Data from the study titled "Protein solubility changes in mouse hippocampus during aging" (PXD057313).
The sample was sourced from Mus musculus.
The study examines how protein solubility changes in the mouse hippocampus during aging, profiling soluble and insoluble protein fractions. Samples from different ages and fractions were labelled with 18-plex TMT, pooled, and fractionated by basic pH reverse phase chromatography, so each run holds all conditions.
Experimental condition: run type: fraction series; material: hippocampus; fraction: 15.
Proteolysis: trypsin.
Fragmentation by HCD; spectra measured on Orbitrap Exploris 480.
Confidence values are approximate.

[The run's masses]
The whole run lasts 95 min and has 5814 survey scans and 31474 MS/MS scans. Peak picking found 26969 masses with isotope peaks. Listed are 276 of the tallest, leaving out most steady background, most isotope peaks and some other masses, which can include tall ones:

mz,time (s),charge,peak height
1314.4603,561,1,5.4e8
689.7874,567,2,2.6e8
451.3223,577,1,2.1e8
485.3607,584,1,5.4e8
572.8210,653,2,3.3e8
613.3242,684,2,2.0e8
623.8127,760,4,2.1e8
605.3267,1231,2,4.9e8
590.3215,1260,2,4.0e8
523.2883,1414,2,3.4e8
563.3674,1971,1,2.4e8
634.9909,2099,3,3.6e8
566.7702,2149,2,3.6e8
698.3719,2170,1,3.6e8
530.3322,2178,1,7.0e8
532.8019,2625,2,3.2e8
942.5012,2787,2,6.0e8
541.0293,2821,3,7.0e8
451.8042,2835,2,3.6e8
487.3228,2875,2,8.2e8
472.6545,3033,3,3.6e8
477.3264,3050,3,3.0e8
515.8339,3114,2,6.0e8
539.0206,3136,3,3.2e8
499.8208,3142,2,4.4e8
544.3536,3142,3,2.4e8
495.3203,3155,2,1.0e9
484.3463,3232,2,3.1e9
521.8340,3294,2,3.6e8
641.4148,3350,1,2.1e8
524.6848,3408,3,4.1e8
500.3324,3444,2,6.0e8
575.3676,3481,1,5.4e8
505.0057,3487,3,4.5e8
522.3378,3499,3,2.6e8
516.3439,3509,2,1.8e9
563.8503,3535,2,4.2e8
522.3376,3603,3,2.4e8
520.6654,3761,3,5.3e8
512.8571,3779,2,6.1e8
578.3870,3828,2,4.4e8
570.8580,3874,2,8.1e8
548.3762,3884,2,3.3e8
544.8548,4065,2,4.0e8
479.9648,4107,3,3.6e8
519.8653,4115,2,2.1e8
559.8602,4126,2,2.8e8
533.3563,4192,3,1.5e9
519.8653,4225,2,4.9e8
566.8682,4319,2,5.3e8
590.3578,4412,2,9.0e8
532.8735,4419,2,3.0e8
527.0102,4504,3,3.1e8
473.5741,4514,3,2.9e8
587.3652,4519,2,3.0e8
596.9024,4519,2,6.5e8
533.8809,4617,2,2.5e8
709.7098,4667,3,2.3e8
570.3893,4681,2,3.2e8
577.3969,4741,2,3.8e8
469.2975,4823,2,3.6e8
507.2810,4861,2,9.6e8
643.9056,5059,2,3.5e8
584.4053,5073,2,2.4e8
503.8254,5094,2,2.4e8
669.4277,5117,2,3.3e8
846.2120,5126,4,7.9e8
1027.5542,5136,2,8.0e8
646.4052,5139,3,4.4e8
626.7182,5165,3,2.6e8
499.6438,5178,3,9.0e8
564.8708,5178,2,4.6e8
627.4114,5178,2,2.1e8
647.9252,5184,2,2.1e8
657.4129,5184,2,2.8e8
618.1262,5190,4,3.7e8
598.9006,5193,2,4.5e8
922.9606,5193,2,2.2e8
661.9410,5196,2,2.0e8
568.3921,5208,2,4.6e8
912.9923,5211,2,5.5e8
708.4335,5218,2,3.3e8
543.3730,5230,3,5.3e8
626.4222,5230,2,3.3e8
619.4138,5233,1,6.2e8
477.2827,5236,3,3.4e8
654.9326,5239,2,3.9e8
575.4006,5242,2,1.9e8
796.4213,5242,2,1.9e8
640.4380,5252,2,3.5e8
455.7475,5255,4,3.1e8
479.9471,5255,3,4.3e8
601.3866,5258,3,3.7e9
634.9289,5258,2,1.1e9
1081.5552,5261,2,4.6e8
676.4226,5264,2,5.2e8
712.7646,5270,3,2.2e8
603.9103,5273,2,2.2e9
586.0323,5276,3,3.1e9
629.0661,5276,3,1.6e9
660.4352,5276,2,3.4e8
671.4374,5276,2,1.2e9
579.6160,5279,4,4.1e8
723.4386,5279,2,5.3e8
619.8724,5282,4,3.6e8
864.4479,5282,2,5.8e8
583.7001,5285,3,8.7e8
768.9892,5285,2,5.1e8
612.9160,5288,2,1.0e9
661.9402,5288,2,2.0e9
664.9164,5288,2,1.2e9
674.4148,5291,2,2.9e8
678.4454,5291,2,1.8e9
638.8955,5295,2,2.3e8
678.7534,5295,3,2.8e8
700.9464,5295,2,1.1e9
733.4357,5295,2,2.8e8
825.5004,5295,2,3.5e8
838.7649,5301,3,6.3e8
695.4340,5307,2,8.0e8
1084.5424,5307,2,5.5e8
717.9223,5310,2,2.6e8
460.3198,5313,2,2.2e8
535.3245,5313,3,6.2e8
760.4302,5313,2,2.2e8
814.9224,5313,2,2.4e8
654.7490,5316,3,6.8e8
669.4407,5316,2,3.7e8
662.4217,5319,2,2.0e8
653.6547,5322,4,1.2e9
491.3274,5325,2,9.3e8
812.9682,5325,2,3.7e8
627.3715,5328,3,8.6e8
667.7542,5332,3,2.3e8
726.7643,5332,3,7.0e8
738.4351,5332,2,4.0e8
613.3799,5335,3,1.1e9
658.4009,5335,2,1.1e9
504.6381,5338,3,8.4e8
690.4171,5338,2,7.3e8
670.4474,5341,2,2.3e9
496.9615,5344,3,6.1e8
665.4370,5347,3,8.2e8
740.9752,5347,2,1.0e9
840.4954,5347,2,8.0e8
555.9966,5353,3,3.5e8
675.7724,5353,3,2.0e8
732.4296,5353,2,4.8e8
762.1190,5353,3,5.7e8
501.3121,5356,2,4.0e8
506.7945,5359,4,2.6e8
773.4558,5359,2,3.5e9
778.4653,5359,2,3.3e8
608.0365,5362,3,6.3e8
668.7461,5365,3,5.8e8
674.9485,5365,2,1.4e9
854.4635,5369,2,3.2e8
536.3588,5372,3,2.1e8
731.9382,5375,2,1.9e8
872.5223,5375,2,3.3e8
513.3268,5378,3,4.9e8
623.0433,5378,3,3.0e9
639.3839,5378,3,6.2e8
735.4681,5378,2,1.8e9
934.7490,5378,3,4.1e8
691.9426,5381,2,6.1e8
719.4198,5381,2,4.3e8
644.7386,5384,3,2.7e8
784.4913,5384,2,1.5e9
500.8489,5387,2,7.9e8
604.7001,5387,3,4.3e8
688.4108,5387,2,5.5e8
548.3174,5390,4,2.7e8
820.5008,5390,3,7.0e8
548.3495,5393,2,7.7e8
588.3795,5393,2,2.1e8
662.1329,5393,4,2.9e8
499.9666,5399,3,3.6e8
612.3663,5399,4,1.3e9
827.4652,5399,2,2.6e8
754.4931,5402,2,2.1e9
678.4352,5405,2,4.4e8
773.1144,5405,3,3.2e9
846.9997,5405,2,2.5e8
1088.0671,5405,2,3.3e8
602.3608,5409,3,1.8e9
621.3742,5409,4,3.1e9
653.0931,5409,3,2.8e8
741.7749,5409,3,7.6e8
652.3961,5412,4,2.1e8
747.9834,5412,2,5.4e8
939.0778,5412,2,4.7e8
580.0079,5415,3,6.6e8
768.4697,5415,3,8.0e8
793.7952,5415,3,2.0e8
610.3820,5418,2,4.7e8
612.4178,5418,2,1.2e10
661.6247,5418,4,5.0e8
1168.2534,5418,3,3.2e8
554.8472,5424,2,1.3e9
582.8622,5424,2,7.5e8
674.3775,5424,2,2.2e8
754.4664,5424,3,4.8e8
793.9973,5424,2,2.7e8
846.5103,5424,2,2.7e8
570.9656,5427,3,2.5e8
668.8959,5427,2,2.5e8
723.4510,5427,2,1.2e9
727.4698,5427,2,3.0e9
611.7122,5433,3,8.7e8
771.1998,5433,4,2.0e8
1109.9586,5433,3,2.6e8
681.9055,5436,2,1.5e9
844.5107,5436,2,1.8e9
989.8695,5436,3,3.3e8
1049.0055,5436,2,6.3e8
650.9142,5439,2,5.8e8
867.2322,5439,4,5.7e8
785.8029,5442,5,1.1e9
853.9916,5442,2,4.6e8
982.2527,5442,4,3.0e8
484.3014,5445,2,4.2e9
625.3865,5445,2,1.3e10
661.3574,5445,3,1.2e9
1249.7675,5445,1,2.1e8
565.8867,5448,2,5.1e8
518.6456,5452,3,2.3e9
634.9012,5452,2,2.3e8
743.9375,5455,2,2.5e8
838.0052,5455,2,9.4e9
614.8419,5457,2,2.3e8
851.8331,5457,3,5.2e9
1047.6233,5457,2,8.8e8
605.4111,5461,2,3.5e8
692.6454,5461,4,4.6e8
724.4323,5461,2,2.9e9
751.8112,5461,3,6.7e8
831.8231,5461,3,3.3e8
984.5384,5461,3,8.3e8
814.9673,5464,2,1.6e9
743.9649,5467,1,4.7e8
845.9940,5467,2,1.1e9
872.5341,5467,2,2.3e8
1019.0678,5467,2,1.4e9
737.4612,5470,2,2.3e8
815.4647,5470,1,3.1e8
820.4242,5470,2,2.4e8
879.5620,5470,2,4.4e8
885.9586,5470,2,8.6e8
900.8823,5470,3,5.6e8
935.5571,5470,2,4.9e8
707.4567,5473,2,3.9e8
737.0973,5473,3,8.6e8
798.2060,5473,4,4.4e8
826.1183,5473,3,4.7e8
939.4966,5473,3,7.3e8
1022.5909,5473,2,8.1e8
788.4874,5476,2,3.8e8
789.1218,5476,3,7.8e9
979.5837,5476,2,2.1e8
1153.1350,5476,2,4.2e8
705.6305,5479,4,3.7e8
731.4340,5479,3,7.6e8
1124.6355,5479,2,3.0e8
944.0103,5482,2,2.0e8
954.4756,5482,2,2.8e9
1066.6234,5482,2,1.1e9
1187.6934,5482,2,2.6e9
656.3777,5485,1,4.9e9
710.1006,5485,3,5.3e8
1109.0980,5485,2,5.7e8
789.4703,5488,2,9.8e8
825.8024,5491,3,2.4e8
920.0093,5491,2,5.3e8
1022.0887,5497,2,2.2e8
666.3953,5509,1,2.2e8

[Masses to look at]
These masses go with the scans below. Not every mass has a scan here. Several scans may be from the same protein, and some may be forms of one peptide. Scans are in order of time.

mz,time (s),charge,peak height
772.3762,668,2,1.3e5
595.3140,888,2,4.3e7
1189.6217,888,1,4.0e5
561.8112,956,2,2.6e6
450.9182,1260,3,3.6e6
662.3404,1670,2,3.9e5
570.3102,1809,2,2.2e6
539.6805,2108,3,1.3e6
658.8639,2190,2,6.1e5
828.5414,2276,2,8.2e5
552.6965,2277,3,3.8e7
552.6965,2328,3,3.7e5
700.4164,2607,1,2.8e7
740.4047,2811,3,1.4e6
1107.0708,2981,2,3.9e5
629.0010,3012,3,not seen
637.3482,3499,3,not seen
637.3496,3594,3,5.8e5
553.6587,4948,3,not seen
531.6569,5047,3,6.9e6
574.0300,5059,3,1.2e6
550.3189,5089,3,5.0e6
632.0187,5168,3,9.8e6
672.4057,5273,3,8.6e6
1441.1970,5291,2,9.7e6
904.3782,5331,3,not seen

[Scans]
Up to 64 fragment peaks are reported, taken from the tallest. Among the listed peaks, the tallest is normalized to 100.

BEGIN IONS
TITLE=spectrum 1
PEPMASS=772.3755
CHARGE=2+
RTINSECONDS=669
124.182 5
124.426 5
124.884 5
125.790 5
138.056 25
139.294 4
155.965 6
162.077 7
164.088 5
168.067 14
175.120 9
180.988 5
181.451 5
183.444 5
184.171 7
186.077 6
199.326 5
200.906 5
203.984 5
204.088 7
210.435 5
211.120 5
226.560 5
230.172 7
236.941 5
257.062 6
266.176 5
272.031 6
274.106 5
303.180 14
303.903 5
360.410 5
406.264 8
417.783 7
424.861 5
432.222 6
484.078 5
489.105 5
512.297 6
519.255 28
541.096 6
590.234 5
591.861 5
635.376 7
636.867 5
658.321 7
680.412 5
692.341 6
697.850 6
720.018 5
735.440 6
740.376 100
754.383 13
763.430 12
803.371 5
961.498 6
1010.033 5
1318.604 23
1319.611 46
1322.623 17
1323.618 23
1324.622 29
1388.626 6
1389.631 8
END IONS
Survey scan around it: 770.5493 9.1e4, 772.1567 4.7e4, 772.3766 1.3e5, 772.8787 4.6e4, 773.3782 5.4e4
Leading candidate: (+304.21)-TQTQM(+15.99)DSEQR
Confidence: high
Labelled peaks:
mz,ion
175.120,y1
303.180,y2
432.222,y3
519.255,y4
406.264,b1
635.376,b3
763.430,b4
961.498,b6-CH4SO
735.440,a4
740.376,precursor-CH4SO 2+

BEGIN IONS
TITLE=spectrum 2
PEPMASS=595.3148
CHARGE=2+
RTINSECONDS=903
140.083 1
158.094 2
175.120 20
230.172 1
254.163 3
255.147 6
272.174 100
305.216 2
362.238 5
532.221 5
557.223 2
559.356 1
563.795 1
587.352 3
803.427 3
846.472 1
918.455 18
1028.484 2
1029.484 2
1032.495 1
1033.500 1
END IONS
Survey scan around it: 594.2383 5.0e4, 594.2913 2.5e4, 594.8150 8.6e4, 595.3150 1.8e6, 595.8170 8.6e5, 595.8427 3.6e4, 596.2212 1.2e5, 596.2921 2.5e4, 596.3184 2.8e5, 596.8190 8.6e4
Leading candidate: (+304.21)-GPQTDDPR
Confidence: high
Labelled peaks:
mz,ion
175.120,y1
272.174,y2
362.238,b1
587.352,b3
803.427,b5
918.455,b6
158.094,y1-NH3
254.163,y2-H2O
255.147,y2-NH3
559.356,a3
557.223,int PQTDD
305.216,tag ion

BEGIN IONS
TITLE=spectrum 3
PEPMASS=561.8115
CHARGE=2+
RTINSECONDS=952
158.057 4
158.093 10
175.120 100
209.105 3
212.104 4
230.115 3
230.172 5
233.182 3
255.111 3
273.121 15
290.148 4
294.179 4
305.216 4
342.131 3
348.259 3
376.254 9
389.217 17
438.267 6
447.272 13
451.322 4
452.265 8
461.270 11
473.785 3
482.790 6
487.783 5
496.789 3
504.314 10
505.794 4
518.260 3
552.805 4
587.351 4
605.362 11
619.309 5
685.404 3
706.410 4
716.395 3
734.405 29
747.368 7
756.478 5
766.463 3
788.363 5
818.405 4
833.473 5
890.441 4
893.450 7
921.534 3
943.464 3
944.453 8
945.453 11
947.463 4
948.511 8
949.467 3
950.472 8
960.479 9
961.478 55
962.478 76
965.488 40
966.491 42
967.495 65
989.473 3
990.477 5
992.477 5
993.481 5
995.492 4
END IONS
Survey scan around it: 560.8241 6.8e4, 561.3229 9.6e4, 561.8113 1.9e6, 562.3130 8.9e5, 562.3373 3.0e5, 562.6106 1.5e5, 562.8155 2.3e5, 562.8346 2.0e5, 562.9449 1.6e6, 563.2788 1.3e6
Leading candidate: (+304.21)-AQTEVDR
Confidence: very high
Labelled peaks:
mz,ion
175.120,y1
290.148,y2
389.217,y3
518.260,y4
619.309,y5
747.368,y6
376.254,b1
504.314,b2
605.362,b3
734.405,b4
833.473,b5
158.093,y1-NH3
273.121,y2-NH3
587.351,b3-H2O
716.395,b4-H2O
348.259,a1
706.410,a4
552.805,precursor-H2O 2+
305.216,tag ion

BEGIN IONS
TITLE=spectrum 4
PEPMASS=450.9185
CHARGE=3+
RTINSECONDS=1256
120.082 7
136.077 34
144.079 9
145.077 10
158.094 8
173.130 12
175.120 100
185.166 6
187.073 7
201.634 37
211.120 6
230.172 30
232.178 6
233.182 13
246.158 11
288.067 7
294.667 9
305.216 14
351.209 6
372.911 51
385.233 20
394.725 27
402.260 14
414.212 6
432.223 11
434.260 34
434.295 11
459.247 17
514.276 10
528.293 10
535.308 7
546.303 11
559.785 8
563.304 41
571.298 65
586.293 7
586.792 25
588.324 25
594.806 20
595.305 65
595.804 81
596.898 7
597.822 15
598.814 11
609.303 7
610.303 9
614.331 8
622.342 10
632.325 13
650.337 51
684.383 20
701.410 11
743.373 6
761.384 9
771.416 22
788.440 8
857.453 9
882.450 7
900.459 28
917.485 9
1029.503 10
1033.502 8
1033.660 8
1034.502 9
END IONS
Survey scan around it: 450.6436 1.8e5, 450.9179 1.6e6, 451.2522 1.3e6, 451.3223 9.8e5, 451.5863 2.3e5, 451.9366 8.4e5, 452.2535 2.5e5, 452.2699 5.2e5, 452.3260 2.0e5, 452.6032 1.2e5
Leading candidate: (+304.21)-EESLGEARR
Confidence: very high
Labelled peaks:
mz,ion
175.120,y1
402.260,y3
201.634,y3 2+
588.324,y5
294.667,y5 2+
701.410,y6
351.209,y6 2+
788.440,y7
394.725,y7 2+
917.485,y8
459.247,y8 2+
434.260,b1
563.304,b2
650.337,b3
158.094,y1-NH3
385.233,y3-NH3
514.276,y4-NH3
571.298,y5-NH3
684.383,y6-NH3
771.416,y7-NH3
900.459,y8-NH3
632.325,b3-H2O
535.308,a2
622.342,a3
187.073,int GE
414.212,int GEAR
305.216,tag ion

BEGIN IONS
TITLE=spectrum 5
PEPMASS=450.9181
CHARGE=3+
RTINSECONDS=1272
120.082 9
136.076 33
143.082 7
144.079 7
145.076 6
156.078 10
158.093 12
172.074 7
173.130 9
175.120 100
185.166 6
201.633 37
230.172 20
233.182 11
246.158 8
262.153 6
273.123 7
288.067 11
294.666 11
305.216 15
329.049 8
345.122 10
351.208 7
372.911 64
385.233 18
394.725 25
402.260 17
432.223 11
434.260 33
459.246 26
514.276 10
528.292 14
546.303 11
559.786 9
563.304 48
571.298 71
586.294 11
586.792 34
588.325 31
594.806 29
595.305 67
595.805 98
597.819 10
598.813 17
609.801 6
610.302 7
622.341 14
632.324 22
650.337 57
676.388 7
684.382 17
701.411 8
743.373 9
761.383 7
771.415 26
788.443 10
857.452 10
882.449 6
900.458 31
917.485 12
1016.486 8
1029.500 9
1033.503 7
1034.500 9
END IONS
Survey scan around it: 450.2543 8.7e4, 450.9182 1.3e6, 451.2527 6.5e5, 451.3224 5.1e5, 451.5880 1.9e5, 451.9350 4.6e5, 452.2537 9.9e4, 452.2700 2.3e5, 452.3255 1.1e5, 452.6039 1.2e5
The same precursor as scan 4 and at about the same time. Shared peaks include that scan's y5, y5 2+, y6, y6 2+, y7, y7 2+, y8 and y8 2+.
Leading candidate: (+304.21)-EESLGEARR
Confidence: very high
Labelled peaks:
mz,ion
175.120,y1
402.260,y3
201.633,y3 2+
588.325,y5
294.666,y5 2+
701.411,y6
351.208,y6 2+
788.443,y7
394.725,y7 2+
917.485,y8
459.246,y8 2+
434.260,b1
563.304,b2
650.337,b3
158.093,y1-NH3
385.233,y3-NH3
514.276,y4-NH3
571.298,y5-NH3
684.382,y6-NH3
771.415,y7-NH3
900.458,y8-NH3
632.324,b3-H2O
622.341,a3
305.216,tag ion

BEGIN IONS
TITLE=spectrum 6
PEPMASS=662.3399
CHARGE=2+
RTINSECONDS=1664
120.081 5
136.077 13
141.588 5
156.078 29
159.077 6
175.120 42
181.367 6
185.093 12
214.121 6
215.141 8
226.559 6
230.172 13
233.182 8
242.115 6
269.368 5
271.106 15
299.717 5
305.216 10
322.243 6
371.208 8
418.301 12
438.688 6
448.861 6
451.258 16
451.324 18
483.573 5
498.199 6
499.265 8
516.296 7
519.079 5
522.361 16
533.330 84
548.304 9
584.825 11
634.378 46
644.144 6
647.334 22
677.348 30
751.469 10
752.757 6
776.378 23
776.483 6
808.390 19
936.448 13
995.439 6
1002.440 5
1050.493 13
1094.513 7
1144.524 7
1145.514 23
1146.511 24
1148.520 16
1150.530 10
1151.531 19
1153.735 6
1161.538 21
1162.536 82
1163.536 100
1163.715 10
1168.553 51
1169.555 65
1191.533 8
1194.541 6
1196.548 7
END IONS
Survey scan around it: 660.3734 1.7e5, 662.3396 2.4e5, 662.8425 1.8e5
Leading candidate: (+304.21)-NEEMQNVR
Confidence: very high
Labelled peaks:
mz,ion
175.120,y1
516.296,y4
647.334,y5
776.378,y6
548.304,b2
677.348,b3
808.390,b4
936.448,b5
1050.493,b6
371.208,y3-NH3
499.265,y4-NH3
305.216,tag ion

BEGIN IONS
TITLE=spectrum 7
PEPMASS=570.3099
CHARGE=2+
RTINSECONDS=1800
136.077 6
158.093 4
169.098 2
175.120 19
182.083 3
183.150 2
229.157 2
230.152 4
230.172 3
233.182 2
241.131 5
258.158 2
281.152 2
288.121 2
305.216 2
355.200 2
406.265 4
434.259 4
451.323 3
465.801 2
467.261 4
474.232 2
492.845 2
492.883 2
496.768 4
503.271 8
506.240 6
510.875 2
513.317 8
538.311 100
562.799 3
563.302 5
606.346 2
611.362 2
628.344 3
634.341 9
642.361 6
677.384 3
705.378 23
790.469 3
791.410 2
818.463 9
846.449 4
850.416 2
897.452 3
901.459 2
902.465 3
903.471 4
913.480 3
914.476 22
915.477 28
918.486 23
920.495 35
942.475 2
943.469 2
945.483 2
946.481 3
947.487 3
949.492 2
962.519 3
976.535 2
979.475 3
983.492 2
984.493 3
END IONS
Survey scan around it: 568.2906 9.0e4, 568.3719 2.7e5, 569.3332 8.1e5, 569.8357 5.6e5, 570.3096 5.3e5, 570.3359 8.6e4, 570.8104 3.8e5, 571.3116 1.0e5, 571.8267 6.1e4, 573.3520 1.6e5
Leading candidate: (+304.21)-EEAALM(+15.99)R
Confidence: very high
Labelled peaks:
mz,ion
175.120,y1
434.259,b1
563.302,b2
634.341,b3
705.378,b4
818.463,b5
158.093,y1-NH3
258.158,y2-CH4SO
513.317,y5-CH4SO
642.361,y6-CH4SO
947.487,b6-H2O
406.265,a1
606.346,a3
677.384,a4
790.469,a5
538.311,precursor-CH4SO 2+
305.216,tag ion

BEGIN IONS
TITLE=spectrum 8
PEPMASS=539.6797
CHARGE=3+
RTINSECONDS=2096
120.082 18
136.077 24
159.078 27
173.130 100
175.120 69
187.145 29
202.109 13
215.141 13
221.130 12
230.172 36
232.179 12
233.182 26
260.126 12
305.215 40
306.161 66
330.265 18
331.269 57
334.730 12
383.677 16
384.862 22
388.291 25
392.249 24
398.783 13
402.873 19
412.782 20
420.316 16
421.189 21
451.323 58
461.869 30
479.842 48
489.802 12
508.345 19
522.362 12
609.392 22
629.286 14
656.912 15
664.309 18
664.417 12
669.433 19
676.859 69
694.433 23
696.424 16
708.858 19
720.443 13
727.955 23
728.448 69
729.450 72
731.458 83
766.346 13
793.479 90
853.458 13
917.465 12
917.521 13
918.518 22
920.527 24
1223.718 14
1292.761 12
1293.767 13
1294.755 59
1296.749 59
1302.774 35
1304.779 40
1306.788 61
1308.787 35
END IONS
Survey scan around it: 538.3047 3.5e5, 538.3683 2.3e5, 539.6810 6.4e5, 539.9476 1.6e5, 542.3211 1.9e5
Leading candidate: (+304.21)-SK(+304.21)PSTGK(+304.21)
Confidence: high
Labelled peaks:
mz,ion
451.323,y1
508.345,y2
609.392,y3
696.424,y4
793.479,y5
392.249,b1
412.782,b2 2+
305.215,tag ion

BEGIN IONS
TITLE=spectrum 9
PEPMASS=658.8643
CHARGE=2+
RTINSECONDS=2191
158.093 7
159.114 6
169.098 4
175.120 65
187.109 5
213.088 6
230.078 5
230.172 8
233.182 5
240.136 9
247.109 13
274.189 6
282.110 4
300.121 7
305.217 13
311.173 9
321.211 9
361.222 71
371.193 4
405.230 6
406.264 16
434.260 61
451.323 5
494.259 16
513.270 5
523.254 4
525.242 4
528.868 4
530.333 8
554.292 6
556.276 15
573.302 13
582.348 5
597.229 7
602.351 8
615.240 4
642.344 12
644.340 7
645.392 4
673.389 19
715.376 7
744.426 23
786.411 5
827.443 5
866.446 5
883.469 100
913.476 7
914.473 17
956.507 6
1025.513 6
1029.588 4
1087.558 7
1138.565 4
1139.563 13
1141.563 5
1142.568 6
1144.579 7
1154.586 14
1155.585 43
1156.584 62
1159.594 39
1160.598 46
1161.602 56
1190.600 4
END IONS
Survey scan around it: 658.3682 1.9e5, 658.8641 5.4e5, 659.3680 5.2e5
Leading candidate: (+304.21)-EPAAAPDSVR
Confidence: very high
Labelled peaks:
mz,ion
175.120,y1
274.189,y2
361.222,y3
573.302,y5
644.340,y6
715.376,y7
786.411,y8
883.469,y9
434.260,b1
602.351,b3
673.389,b4
744.426,b5
956.507,b7
158.093,y1-NH3
556.276,y5-NH3
866.446,y9-NH3
406.264,a1
645.392,a4
159.114,int SV-CO
169.098,int PA
187.109,int SV
213.088,int PD
240.136,int PAA
282.110,int PDS-H2O
300.121,int PDS
311.173,int PAAA
523.254,int PAAAPD
305.217,tag ion

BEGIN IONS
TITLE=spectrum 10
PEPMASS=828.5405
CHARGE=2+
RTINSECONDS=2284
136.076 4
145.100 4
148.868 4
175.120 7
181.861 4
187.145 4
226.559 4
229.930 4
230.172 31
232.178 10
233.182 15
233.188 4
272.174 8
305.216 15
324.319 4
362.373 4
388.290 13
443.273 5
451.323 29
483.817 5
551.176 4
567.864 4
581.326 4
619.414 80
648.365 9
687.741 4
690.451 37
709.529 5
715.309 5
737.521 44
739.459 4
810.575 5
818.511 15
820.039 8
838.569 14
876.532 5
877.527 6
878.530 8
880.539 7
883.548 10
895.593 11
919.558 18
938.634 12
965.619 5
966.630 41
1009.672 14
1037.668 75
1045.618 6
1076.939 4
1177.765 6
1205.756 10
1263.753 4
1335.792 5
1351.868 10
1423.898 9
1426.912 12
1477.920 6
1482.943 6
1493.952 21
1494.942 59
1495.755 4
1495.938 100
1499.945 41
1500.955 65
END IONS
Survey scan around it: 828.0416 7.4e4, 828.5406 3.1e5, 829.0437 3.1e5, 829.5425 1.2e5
Leading candidate: (+304.21)-K(+304.21)TGAAPAK(+304.21)
Confidence: very high
Labelled peaks:
mz,ion
451.323,y1
619.414,y3
690.451,y4
818.511,y6
919.558,y7
737.521,b1
838.569,b2
895.593,b3
966.630,b4
483.817,b4 2+
1037.668,b5
567.864,b6 2+
1205.756,b7
709.529,a1
810.575,a2
938.634,a4
1009.672,a5
1177.765,a7
305.216,tag ion

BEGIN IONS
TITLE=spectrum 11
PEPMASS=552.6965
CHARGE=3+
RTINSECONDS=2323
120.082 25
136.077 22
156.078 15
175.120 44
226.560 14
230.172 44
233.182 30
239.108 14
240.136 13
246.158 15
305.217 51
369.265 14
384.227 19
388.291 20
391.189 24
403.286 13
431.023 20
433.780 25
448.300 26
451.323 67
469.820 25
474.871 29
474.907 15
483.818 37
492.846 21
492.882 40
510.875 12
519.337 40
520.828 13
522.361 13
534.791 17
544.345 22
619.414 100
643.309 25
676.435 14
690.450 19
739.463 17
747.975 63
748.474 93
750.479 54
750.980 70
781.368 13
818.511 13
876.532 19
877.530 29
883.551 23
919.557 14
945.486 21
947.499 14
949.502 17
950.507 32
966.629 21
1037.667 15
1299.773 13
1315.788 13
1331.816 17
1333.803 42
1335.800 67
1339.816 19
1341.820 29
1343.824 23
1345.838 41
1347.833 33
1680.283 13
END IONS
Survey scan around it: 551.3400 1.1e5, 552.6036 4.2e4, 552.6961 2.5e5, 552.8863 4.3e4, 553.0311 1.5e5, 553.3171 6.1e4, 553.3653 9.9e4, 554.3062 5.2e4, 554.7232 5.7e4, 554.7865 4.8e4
The same neutral mass as scan 10, in a different charge state. The peaks in common include that scan's b4, b4 2+, b5, y1, y3, y4, y6 and y7.
Leading candidate: (+304.21)-K(+304.21)TGAAPAK(+304.21)
Confidence: very high
Labelled peaks:
mz,ion
451.323,y1
522.361,y2
619.414,y3
690.450,y4
818.511,y6
919.557,y7
369.265,b1 2+
448.300,b3 2+
966.629,b4
483.818,b4 2+
1037.667,b5
519.337,b5 2+
240.136,int AAP
305.217,tag ion

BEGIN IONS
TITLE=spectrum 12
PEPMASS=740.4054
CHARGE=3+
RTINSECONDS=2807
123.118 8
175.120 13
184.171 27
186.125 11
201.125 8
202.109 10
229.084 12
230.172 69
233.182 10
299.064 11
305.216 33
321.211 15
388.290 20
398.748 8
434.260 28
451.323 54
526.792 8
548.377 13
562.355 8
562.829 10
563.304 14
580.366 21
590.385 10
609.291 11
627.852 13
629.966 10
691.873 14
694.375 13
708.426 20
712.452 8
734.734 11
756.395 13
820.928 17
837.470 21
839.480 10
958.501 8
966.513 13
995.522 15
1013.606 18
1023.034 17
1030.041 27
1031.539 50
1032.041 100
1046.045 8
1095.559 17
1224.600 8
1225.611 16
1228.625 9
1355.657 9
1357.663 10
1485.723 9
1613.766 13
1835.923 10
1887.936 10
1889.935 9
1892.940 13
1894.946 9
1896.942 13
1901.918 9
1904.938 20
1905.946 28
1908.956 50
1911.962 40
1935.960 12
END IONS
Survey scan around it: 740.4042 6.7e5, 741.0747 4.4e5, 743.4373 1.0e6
Leading candidate: (+304.21)-EEK(+304.21)EEEEQEK(+304.21)
Confidence: very high
Labelled peaks:
mz,ion
451.323,y1
580.366,y2
708.426,y3
837.470,y4
966.513,y5
1095.559,y6
1224.600,y7
434.260,b1
563.304,b2
562.829,b4 2+
691.873,b6 2+
756.395,b7 2+
562.355,y2-H2O
734.734,precursor-NH3 3+
305.216,tag ion

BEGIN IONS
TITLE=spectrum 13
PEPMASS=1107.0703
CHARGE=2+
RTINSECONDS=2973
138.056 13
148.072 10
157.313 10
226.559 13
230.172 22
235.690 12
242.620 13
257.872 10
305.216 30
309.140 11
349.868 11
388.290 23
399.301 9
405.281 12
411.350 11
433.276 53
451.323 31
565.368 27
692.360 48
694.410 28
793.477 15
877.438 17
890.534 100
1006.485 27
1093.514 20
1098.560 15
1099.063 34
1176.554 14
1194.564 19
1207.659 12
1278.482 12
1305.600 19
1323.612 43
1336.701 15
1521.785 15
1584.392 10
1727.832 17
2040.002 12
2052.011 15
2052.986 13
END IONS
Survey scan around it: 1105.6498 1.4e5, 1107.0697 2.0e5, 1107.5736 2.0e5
Leading candidate: (+304.21)-QSGDGQESTEPVENK(+304.21)
Confidence: very high
Labelled peaks:
mz,ion
451.323,y1
565.368,y2
694.410,y3
793.477,y4
890.534,y5
1207.659,y8
1336.701,y9
1521.785,y11
433.276,b1
692.360,b4
877.438,b6
1006.485,b7
1093.514,b8
1194.564,b9
1323.612,b10
1176.554,b9-H2O
1305.600,b10-H2O
405.281,a1
1098.560,precursor-NH3 2+
305.216,tag ion
1099.063,precursor-NH3 2+ iso1

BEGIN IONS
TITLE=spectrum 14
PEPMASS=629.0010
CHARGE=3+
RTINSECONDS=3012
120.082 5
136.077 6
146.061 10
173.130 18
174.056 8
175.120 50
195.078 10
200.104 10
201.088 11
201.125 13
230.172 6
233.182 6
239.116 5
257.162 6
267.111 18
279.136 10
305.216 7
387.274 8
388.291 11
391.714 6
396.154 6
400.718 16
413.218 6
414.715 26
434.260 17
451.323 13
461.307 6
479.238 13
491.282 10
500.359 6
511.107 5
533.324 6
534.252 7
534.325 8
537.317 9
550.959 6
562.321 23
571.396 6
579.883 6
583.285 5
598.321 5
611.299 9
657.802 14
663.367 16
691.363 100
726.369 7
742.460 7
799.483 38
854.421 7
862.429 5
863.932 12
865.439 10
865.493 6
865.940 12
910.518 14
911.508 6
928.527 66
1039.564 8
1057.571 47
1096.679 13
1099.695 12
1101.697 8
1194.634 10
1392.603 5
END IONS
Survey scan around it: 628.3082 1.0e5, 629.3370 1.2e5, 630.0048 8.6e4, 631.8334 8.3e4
Leading candidate: (+304.21)-EGAEHEEGGNAILVR
Confidence: very high
Labelled peaks:
mz,ion
175.120,y1
387.274,y3
500.359,y4
571.396,y5
742.460,y7
799.483,y8
928.527,y9
1057.571,y10
1194.634,y11
726.369,y14 2+
434.260,b1
491.282,b2
562.321,b3
691.363,b4
414.715,b5 2+
479.238,b6 2+
657.802,b10 2+
257.162,y2-NH3
910.518,y9-H2O
911.508,y9-NH3
1039.564,y10-H2O
534.325,a3
663.367,a4
201.088,int AE
239.116,int EH-CO
267.111,int EH
396.154,int EHE
305.216,tag ion

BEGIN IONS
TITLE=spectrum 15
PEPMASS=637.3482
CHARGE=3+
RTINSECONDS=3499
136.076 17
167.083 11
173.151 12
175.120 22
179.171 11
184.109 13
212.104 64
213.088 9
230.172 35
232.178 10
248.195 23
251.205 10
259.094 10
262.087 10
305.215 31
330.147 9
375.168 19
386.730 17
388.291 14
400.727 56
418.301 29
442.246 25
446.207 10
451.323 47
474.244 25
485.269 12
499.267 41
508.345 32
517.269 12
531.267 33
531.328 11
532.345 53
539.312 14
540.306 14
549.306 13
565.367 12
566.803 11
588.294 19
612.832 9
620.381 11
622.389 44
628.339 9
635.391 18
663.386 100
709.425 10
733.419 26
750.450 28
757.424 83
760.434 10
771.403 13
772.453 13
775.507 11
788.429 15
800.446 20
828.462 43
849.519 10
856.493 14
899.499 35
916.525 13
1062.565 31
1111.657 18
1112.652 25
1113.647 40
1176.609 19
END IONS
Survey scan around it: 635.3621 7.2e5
Leading candidate: (+304.21)-LNMHM(+15.99)NVQNGK(+304.21)
Confidence: very high
Labelled peaks:
mz,ion
451.323,y1
508.345,y2
622.389,y3
750.450,y4
849.519,y5
418.301,b1
532.345,b2
663.386,b3
800.446,b4
400.727,b4 2+
474.244,b5 2+
531.267,b6 2+
733.419,y4-NH3
635.391,a3
772.453,a4
305.215,tag ion

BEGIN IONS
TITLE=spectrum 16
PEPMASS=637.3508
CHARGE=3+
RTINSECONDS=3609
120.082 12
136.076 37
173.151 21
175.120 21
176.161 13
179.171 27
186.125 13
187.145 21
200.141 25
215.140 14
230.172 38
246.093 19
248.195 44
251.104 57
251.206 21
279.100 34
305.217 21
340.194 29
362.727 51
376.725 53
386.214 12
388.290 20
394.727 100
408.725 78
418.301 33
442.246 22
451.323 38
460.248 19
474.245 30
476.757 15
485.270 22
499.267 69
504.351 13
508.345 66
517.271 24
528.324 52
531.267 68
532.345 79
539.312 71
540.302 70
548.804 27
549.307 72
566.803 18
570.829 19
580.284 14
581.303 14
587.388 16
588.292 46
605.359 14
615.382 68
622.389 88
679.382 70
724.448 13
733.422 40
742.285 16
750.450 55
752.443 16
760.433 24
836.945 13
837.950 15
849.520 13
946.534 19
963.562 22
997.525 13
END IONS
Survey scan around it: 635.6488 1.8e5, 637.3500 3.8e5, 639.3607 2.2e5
The same precursor as scan 15, but 2 min later. A modification may sit on another residue here, which would move the fragments between the two sites. Recurring here: that scan's b2, b5 2+, b6 2+, y1, y2, y3, y4 and y5.
Leading candidate: (+304.21)-LNM(+15.99)HMNVQNGK(+304.21)
Confidence: very high
Labelled peaks:
mz,ion
451.323,y1
508.345,y2
622.389,y3
750.450,y4
849.520,y5
963.562,y6
418.301,b1
532.345,b2
679.382,b3
408.725,b4 2+
474.245,b5 2+
531.267,b6 2+
605.359,y3-NH3
733.422,y4-NH3
946.534,y6-NH3
615.382,b3-CH4SO
752.443,b4-CH4SO
997.525,b6-CH4SO
504.351,a2
305.217,tag ion

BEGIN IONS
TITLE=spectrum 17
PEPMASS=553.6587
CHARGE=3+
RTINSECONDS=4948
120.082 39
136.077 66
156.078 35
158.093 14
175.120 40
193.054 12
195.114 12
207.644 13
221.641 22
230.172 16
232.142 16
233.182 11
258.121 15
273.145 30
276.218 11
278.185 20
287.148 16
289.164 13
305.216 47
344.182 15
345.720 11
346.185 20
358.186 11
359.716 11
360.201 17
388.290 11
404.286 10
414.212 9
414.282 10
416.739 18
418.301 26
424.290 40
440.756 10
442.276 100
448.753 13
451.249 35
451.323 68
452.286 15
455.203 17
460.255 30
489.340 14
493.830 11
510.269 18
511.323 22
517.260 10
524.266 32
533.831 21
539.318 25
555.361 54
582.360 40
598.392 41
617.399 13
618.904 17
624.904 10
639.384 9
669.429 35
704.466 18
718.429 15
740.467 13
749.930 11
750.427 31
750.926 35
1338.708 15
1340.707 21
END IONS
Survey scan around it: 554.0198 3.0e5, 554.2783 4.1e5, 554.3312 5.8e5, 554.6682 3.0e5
Leading candidate: (+304.21)-HLYNSAAFK(+304.21)
Confidence: very high
Labelled peaks:
mz,ion
451.323,y1
598.392,y2
669.429,y3
740.467,y4
442.276,b1
221.641,b1 2+
555.361,b2
278.185,b2 2+
718.429,b3
359.716,b3 2+
416.739,b4 2+
460.255,b5 2+
451.249,b5-H2O 2+
414.282,a1
120.082,Imm-F
136.077,Imm-Y
305.216,tag ion

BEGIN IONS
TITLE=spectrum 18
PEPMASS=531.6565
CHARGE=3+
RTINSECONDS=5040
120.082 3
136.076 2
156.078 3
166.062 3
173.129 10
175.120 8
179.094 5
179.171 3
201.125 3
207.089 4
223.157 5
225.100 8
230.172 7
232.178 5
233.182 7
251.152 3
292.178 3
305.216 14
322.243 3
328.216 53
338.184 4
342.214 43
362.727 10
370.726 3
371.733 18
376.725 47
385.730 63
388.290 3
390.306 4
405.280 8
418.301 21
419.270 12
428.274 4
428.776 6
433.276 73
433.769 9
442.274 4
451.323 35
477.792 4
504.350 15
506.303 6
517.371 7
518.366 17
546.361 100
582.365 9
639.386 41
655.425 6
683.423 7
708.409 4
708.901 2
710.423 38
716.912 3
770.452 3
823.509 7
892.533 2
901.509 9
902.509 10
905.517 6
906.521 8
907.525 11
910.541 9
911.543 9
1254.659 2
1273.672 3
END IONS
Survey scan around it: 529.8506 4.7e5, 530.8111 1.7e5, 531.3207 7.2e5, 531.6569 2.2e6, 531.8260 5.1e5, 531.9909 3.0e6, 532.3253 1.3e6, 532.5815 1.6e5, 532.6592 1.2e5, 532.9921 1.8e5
Leading candidate: (+304.21)-QLHSLAGMK(+304.21)
Confidence: very high
Labelled peaks:
mz,ion
451.323,y1
582.365,y2
639.386,y3
710.423,y4
823.509,y5
910.541,y6
433.276,b1
546.361,b2
683.423,b3
342.214,b3 2+
770.452,b4
385.730,b4 2+
442.274,b5 2+
477.792,b6 2+
506.303,b7 2+
892.533,y6-H2O
376.725,b4-H2O 2+
405.280,a1
518.366,a2
655.425,a3
173.129,int SL-CO
201.125,int SL
207.089,int HS-H2O
223.157,int LH-CO
225.100,int HS
251.152,int LH
338.184,int LHS
305.216,tag ion
911.543,y6 iso1

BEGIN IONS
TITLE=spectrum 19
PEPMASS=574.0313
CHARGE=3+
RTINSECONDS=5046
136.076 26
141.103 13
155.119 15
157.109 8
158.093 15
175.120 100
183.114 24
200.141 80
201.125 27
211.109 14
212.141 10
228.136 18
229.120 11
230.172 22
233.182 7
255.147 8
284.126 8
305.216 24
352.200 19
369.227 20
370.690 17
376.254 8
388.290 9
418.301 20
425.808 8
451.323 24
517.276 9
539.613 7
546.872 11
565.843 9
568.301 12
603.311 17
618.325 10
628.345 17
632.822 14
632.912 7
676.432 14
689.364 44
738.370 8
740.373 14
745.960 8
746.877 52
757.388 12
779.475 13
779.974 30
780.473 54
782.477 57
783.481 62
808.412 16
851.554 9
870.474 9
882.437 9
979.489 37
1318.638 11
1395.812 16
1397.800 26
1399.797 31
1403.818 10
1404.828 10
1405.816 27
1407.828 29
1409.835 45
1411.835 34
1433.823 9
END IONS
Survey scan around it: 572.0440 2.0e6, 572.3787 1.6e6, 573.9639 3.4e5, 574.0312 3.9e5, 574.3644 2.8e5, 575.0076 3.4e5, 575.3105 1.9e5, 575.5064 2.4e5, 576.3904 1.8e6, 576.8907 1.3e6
Leading candidate: (+304.21)-LK(+304.21)LEATSPPR
Confidence: very high
Labelled peaks:
mz,ion
175.120,y1
369.227,y3
628.345,y6
757.388,y7
870.474,y8
418.301,b1
425.808,b2 2+
546.872,b4 2+
632.912,b6 2+
676.432,b7 2+
157.109,y1-H2O
158.093,y1-NH3
255.147,y2-NH3
352.200,y3-NH3
305.216,tag ion

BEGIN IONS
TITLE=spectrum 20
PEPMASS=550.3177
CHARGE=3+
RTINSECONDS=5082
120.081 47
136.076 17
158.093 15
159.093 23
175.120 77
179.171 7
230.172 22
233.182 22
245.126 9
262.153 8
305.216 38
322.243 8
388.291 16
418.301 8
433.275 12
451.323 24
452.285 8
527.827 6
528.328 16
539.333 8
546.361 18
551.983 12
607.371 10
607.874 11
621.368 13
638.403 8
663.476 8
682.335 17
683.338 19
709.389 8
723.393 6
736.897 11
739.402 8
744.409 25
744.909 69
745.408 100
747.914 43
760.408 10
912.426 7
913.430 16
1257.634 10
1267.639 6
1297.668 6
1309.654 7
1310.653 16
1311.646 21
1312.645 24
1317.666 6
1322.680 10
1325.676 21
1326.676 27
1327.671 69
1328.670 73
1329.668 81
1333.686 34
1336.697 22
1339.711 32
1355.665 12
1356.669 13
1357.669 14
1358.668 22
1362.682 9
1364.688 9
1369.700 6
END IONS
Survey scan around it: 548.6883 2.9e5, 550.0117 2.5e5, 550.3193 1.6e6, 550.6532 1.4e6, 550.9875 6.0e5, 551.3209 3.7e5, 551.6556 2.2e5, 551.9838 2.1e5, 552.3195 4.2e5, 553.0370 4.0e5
Leading candidate: (+304.21)-K(+304.21)TESWFSR
Confidence: very high
Labelled peaks:
mz,ion
175.120,y1
262.153,y2
682.335,y5
912.426,y7
527.827,b4 2+
158.093,y1-NH3
245.126,y2-NH3
120.081,Imm-F
159.093,Imm-W
305.216,tag ion

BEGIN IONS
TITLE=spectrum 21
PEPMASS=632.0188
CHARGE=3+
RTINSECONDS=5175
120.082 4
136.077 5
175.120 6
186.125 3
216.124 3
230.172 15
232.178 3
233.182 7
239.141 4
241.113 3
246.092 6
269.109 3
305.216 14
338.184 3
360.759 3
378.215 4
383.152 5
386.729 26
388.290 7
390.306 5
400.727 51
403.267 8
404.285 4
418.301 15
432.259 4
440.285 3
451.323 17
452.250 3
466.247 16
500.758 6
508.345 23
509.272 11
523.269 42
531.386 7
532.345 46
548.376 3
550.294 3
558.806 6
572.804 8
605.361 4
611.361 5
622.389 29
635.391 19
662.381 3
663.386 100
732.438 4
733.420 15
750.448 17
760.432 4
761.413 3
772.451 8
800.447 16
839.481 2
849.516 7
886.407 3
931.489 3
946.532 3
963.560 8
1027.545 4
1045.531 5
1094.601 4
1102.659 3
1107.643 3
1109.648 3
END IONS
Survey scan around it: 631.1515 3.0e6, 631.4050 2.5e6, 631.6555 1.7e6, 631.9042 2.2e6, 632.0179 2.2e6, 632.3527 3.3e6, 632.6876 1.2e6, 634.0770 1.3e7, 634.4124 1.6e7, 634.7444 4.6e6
Relative to scan 15, this peptide measures about 15.99 Da lighter. The peaks in common include that scan's b3, b4, b4 2+, y1, y2, y3, y4 and y5. Shifted by that mass, divided by the ion's charge: scan 15's b5 2+ to 466.247, b6 2+ to 523.269.
Leading candidate: (+304.21)-LNMHMNVQNGK(+304.21)
Confidence: very high
Labelled peaks:
mz,ion
451.323,y1
508.345,y2
622.389,y3
750.448,y4
849.516,y5
963.560,y6
1094.601,y7
418.301,b1
532.345,b2
663.386,b3
800.447,b4
400.727,b4 2+
931.489,b5
466.247,b5 2+
1045.531,b6
523.269,b6 2+
572.804,b7 2+
605.361,y3-NH3
732.438,y4-H2O
733.420,y4-NH3
946.532,y6-NH3
390.306,a1
635.391,a3
772.451,a4
241.113,int MH-CO
246.092,int NM
269.109,int MH
383.152,int NMH
305.216,tag ion

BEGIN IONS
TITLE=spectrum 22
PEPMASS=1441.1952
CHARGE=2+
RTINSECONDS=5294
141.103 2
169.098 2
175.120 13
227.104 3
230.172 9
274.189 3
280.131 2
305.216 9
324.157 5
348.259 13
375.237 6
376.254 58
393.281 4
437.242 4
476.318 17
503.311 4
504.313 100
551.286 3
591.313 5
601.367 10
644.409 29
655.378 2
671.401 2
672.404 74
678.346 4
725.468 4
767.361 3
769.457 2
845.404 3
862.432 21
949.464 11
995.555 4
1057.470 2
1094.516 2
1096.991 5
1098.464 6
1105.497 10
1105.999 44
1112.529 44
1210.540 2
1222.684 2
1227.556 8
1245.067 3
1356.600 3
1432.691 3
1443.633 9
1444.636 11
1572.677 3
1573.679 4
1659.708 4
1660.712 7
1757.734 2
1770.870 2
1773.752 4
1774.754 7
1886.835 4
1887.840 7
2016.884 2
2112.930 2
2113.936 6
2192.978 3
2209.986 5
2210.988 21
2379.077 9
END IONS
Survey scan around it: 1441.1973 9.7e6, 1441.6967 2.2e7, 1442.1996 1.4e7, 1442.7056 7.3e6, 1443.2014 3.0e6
Leading candidate: (+304.21)-AQPAPPELNSESEDYSPSSSETVR
Confidence: very high
Labelled peaks:
mz,ion
175.120,y1
274.189,y2
375.237,y3
591.313,y5
678.346,y6
862.432,y8
949.464,y9
1112.529,y10
1227.556,y11
1356.600,y12
1443.633,y13
1572.677,y14
1659.708,y15
1773.752,y16
1886.835,y17
2112.930,y19
2209.986,y20
1105.497,y20 2+
376.254,b1
504.313,b2
601.367,b3
672.404,b4
769.457,b5
995.555,b7
1222.684,b9
845.404,y8-NH3
1094.516,y10-H2O
1210.540,y11-NH3
2192.978,y20-NH3
1096.991,y20-NH3 2+
1245.067,y23-NH3 2+
655.378,b4-NH3
348.259,a1
476.318,a2
644.409,a4
1432.691,precursor-NH3 2+
141.103,int PA-CO
169.098,int PA
227.104,int PE
324.157,int PPE
437.242,int PPEL
551.286,int PPELN
305.216,tag ion
1444.636,y13 iso1
1573.679,y14 iso1
1660.712,y15 iso1
1774.754,y16 iso1
1887.840,y17 iso1

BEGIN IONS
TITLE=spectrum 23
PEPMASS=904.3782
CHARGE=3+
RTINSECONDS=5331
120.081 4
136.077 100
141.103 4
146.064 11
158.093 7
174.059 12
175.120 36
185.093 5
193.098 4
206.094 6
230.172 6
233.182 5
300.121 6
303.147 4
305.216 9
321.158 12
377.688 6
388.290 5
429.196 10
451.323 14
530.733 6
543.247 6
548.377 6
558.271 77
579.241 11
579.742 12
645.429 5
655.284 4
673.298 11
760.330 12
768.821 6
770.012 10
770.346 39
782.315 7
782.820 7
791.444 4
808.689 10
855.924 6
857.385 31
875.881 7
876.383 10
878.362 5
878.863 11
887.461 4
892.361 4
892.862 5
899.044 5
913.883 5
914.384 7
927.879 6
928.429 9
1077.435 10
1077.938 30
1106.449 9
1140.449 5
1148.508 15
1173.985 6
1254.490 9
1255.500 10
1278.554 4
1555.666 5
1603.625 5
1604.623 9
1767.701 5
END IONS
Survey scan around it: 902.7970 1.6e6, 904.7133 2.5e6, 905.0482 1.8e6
Leading candidate: (+42.01)-MDDYRYRDNYEGYAPSDGYYR
Confidence: high
Labelled peaks:
mz,ion
175.120,y1
558.271,y4
673.298,y5
760.330,y6
857.385,y7
429.196,y7 2+
928.429,y8
1148.508,y10
770.012,y18 3+
174.059,b1
579.241,b8 2+
782.315,b11 2+
892.361,b13 2+
927.879,b14 2+
1077.435,b17 2+
158.093,y1-NH3
321.158,y2-NH3
655.284,y5-H2O
768.821,y13-H2O 2+
1140.449,b8-NH3
1254.490,b9-NH3
1603.625,b12-NH3
146.064,a1
185.093,int PS
300.121,int PSD
136.077,Imm-Y
579.742,b8 2+ iso1
782.820,b11 2+ iso1
892.862,b13 2+ iso1
1255.500,b9-NH3 iso1
1604.623,b12-NH3 iso1

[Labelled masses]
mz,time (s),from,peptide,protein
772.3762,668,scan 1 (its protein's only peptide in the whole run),(+304.21)-TQTQM(+15.99)DSEQR,Pitpnm2 (rests on one peptide)
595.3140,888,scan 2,(+304.21)-GPQTDDPR,Prkcg
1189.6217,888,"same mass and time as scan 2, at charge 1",(+304.21)-GPQTDDPR,Prkcg
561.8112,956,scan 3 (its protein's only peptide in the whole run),(+304.21)-AQTEVDR,Erc1 (rests on one peptide)
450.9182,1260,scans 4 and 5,(+304.21)-EESLGEARR,Sptbn2
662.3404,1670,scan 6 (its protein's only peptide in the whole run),(+304.21)-NEEMQNVR,Rb1cc1 (rests on one peptide)
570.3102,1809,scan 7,(+304.21)-EEAALM(+15.99)R,Mtcl3
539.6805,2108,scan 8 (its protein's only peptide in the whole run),(+304.21)-SK(+304.21)PSTGK(+304.21),Stag2 (rests on one peptide)
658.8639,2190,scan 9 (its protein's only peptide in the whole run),(+304.21)-EPAAAPDSVR,Taf6l (rests on one peptide)
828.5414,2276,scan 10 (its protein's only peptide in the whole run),(+304.21)-K(+304.21)TGAAPAK(+304.21),Dlst (rests on one peptide)
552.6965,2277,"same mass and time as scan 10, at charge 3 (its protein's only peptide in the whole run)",(+304.21)-K(+304.21)TGAAPAK(+304.21),Dlst (rests on one peptide)
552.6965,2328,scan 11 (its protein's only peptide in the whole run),(+304.21)-K(+304.21)TGAAPAK(+304.21),Dlst (rests on one peptide)
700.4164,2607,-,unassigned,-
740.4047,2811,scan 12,(+304.21)-EEK(+304.21)EEEEQEK(+304.21),Cald1
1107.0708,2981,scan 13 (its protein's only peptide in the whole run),(+304.21)-QSGDGQESTEPVENK(+304.21),Casc3 (rests on one peptide)
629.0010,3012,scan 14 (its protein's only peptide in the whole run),(+304.21)-EGAEHEEGGNAILVR,Pam (rests on one peptide)
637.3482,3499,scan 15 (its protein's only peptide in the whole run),(+304.21)-LNMHM(+15.99)NVQNGK(+304.21),App (rests on one peptide)
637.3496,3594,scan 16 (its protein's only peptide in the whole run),(+304.21)-LNM(+15.99)HMNVQNGK(+304.21),App (rests on one peptide)
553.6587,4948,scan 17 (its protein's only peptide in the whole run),(+304.21)-HLYNSAAFK(+304.21),Ifrd1 (rests on one peptide)
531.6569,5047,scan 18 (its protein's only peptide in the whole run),(+304.21)-QLHSLAGMK(+304.21),Znf512 (rests on one peptide)
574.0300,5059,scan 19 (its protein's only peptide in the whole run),(+304.21)-LK(+304.21)LEATSPPR,Pltp (rests on one peptide)
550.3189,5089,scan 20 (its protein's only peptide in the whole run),(+304.21)-K(+304.21)TESWFSR,Sec16a (rests on one peptide)
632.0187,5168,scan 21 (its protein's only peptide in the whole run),(+304.21)-LNMHMNVQNGK(+304.21),App (rests on one peptide)
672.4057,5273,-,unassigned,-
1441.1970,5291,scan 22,(+304.21)-AQPAPPELNSESEDYSPSSSETVR,Dclk1
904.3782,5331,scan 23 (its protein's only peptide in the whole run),(+42.01)-MDDYRYRDNYEGYAPSDGYYR,Sv2b (rests on one peptide)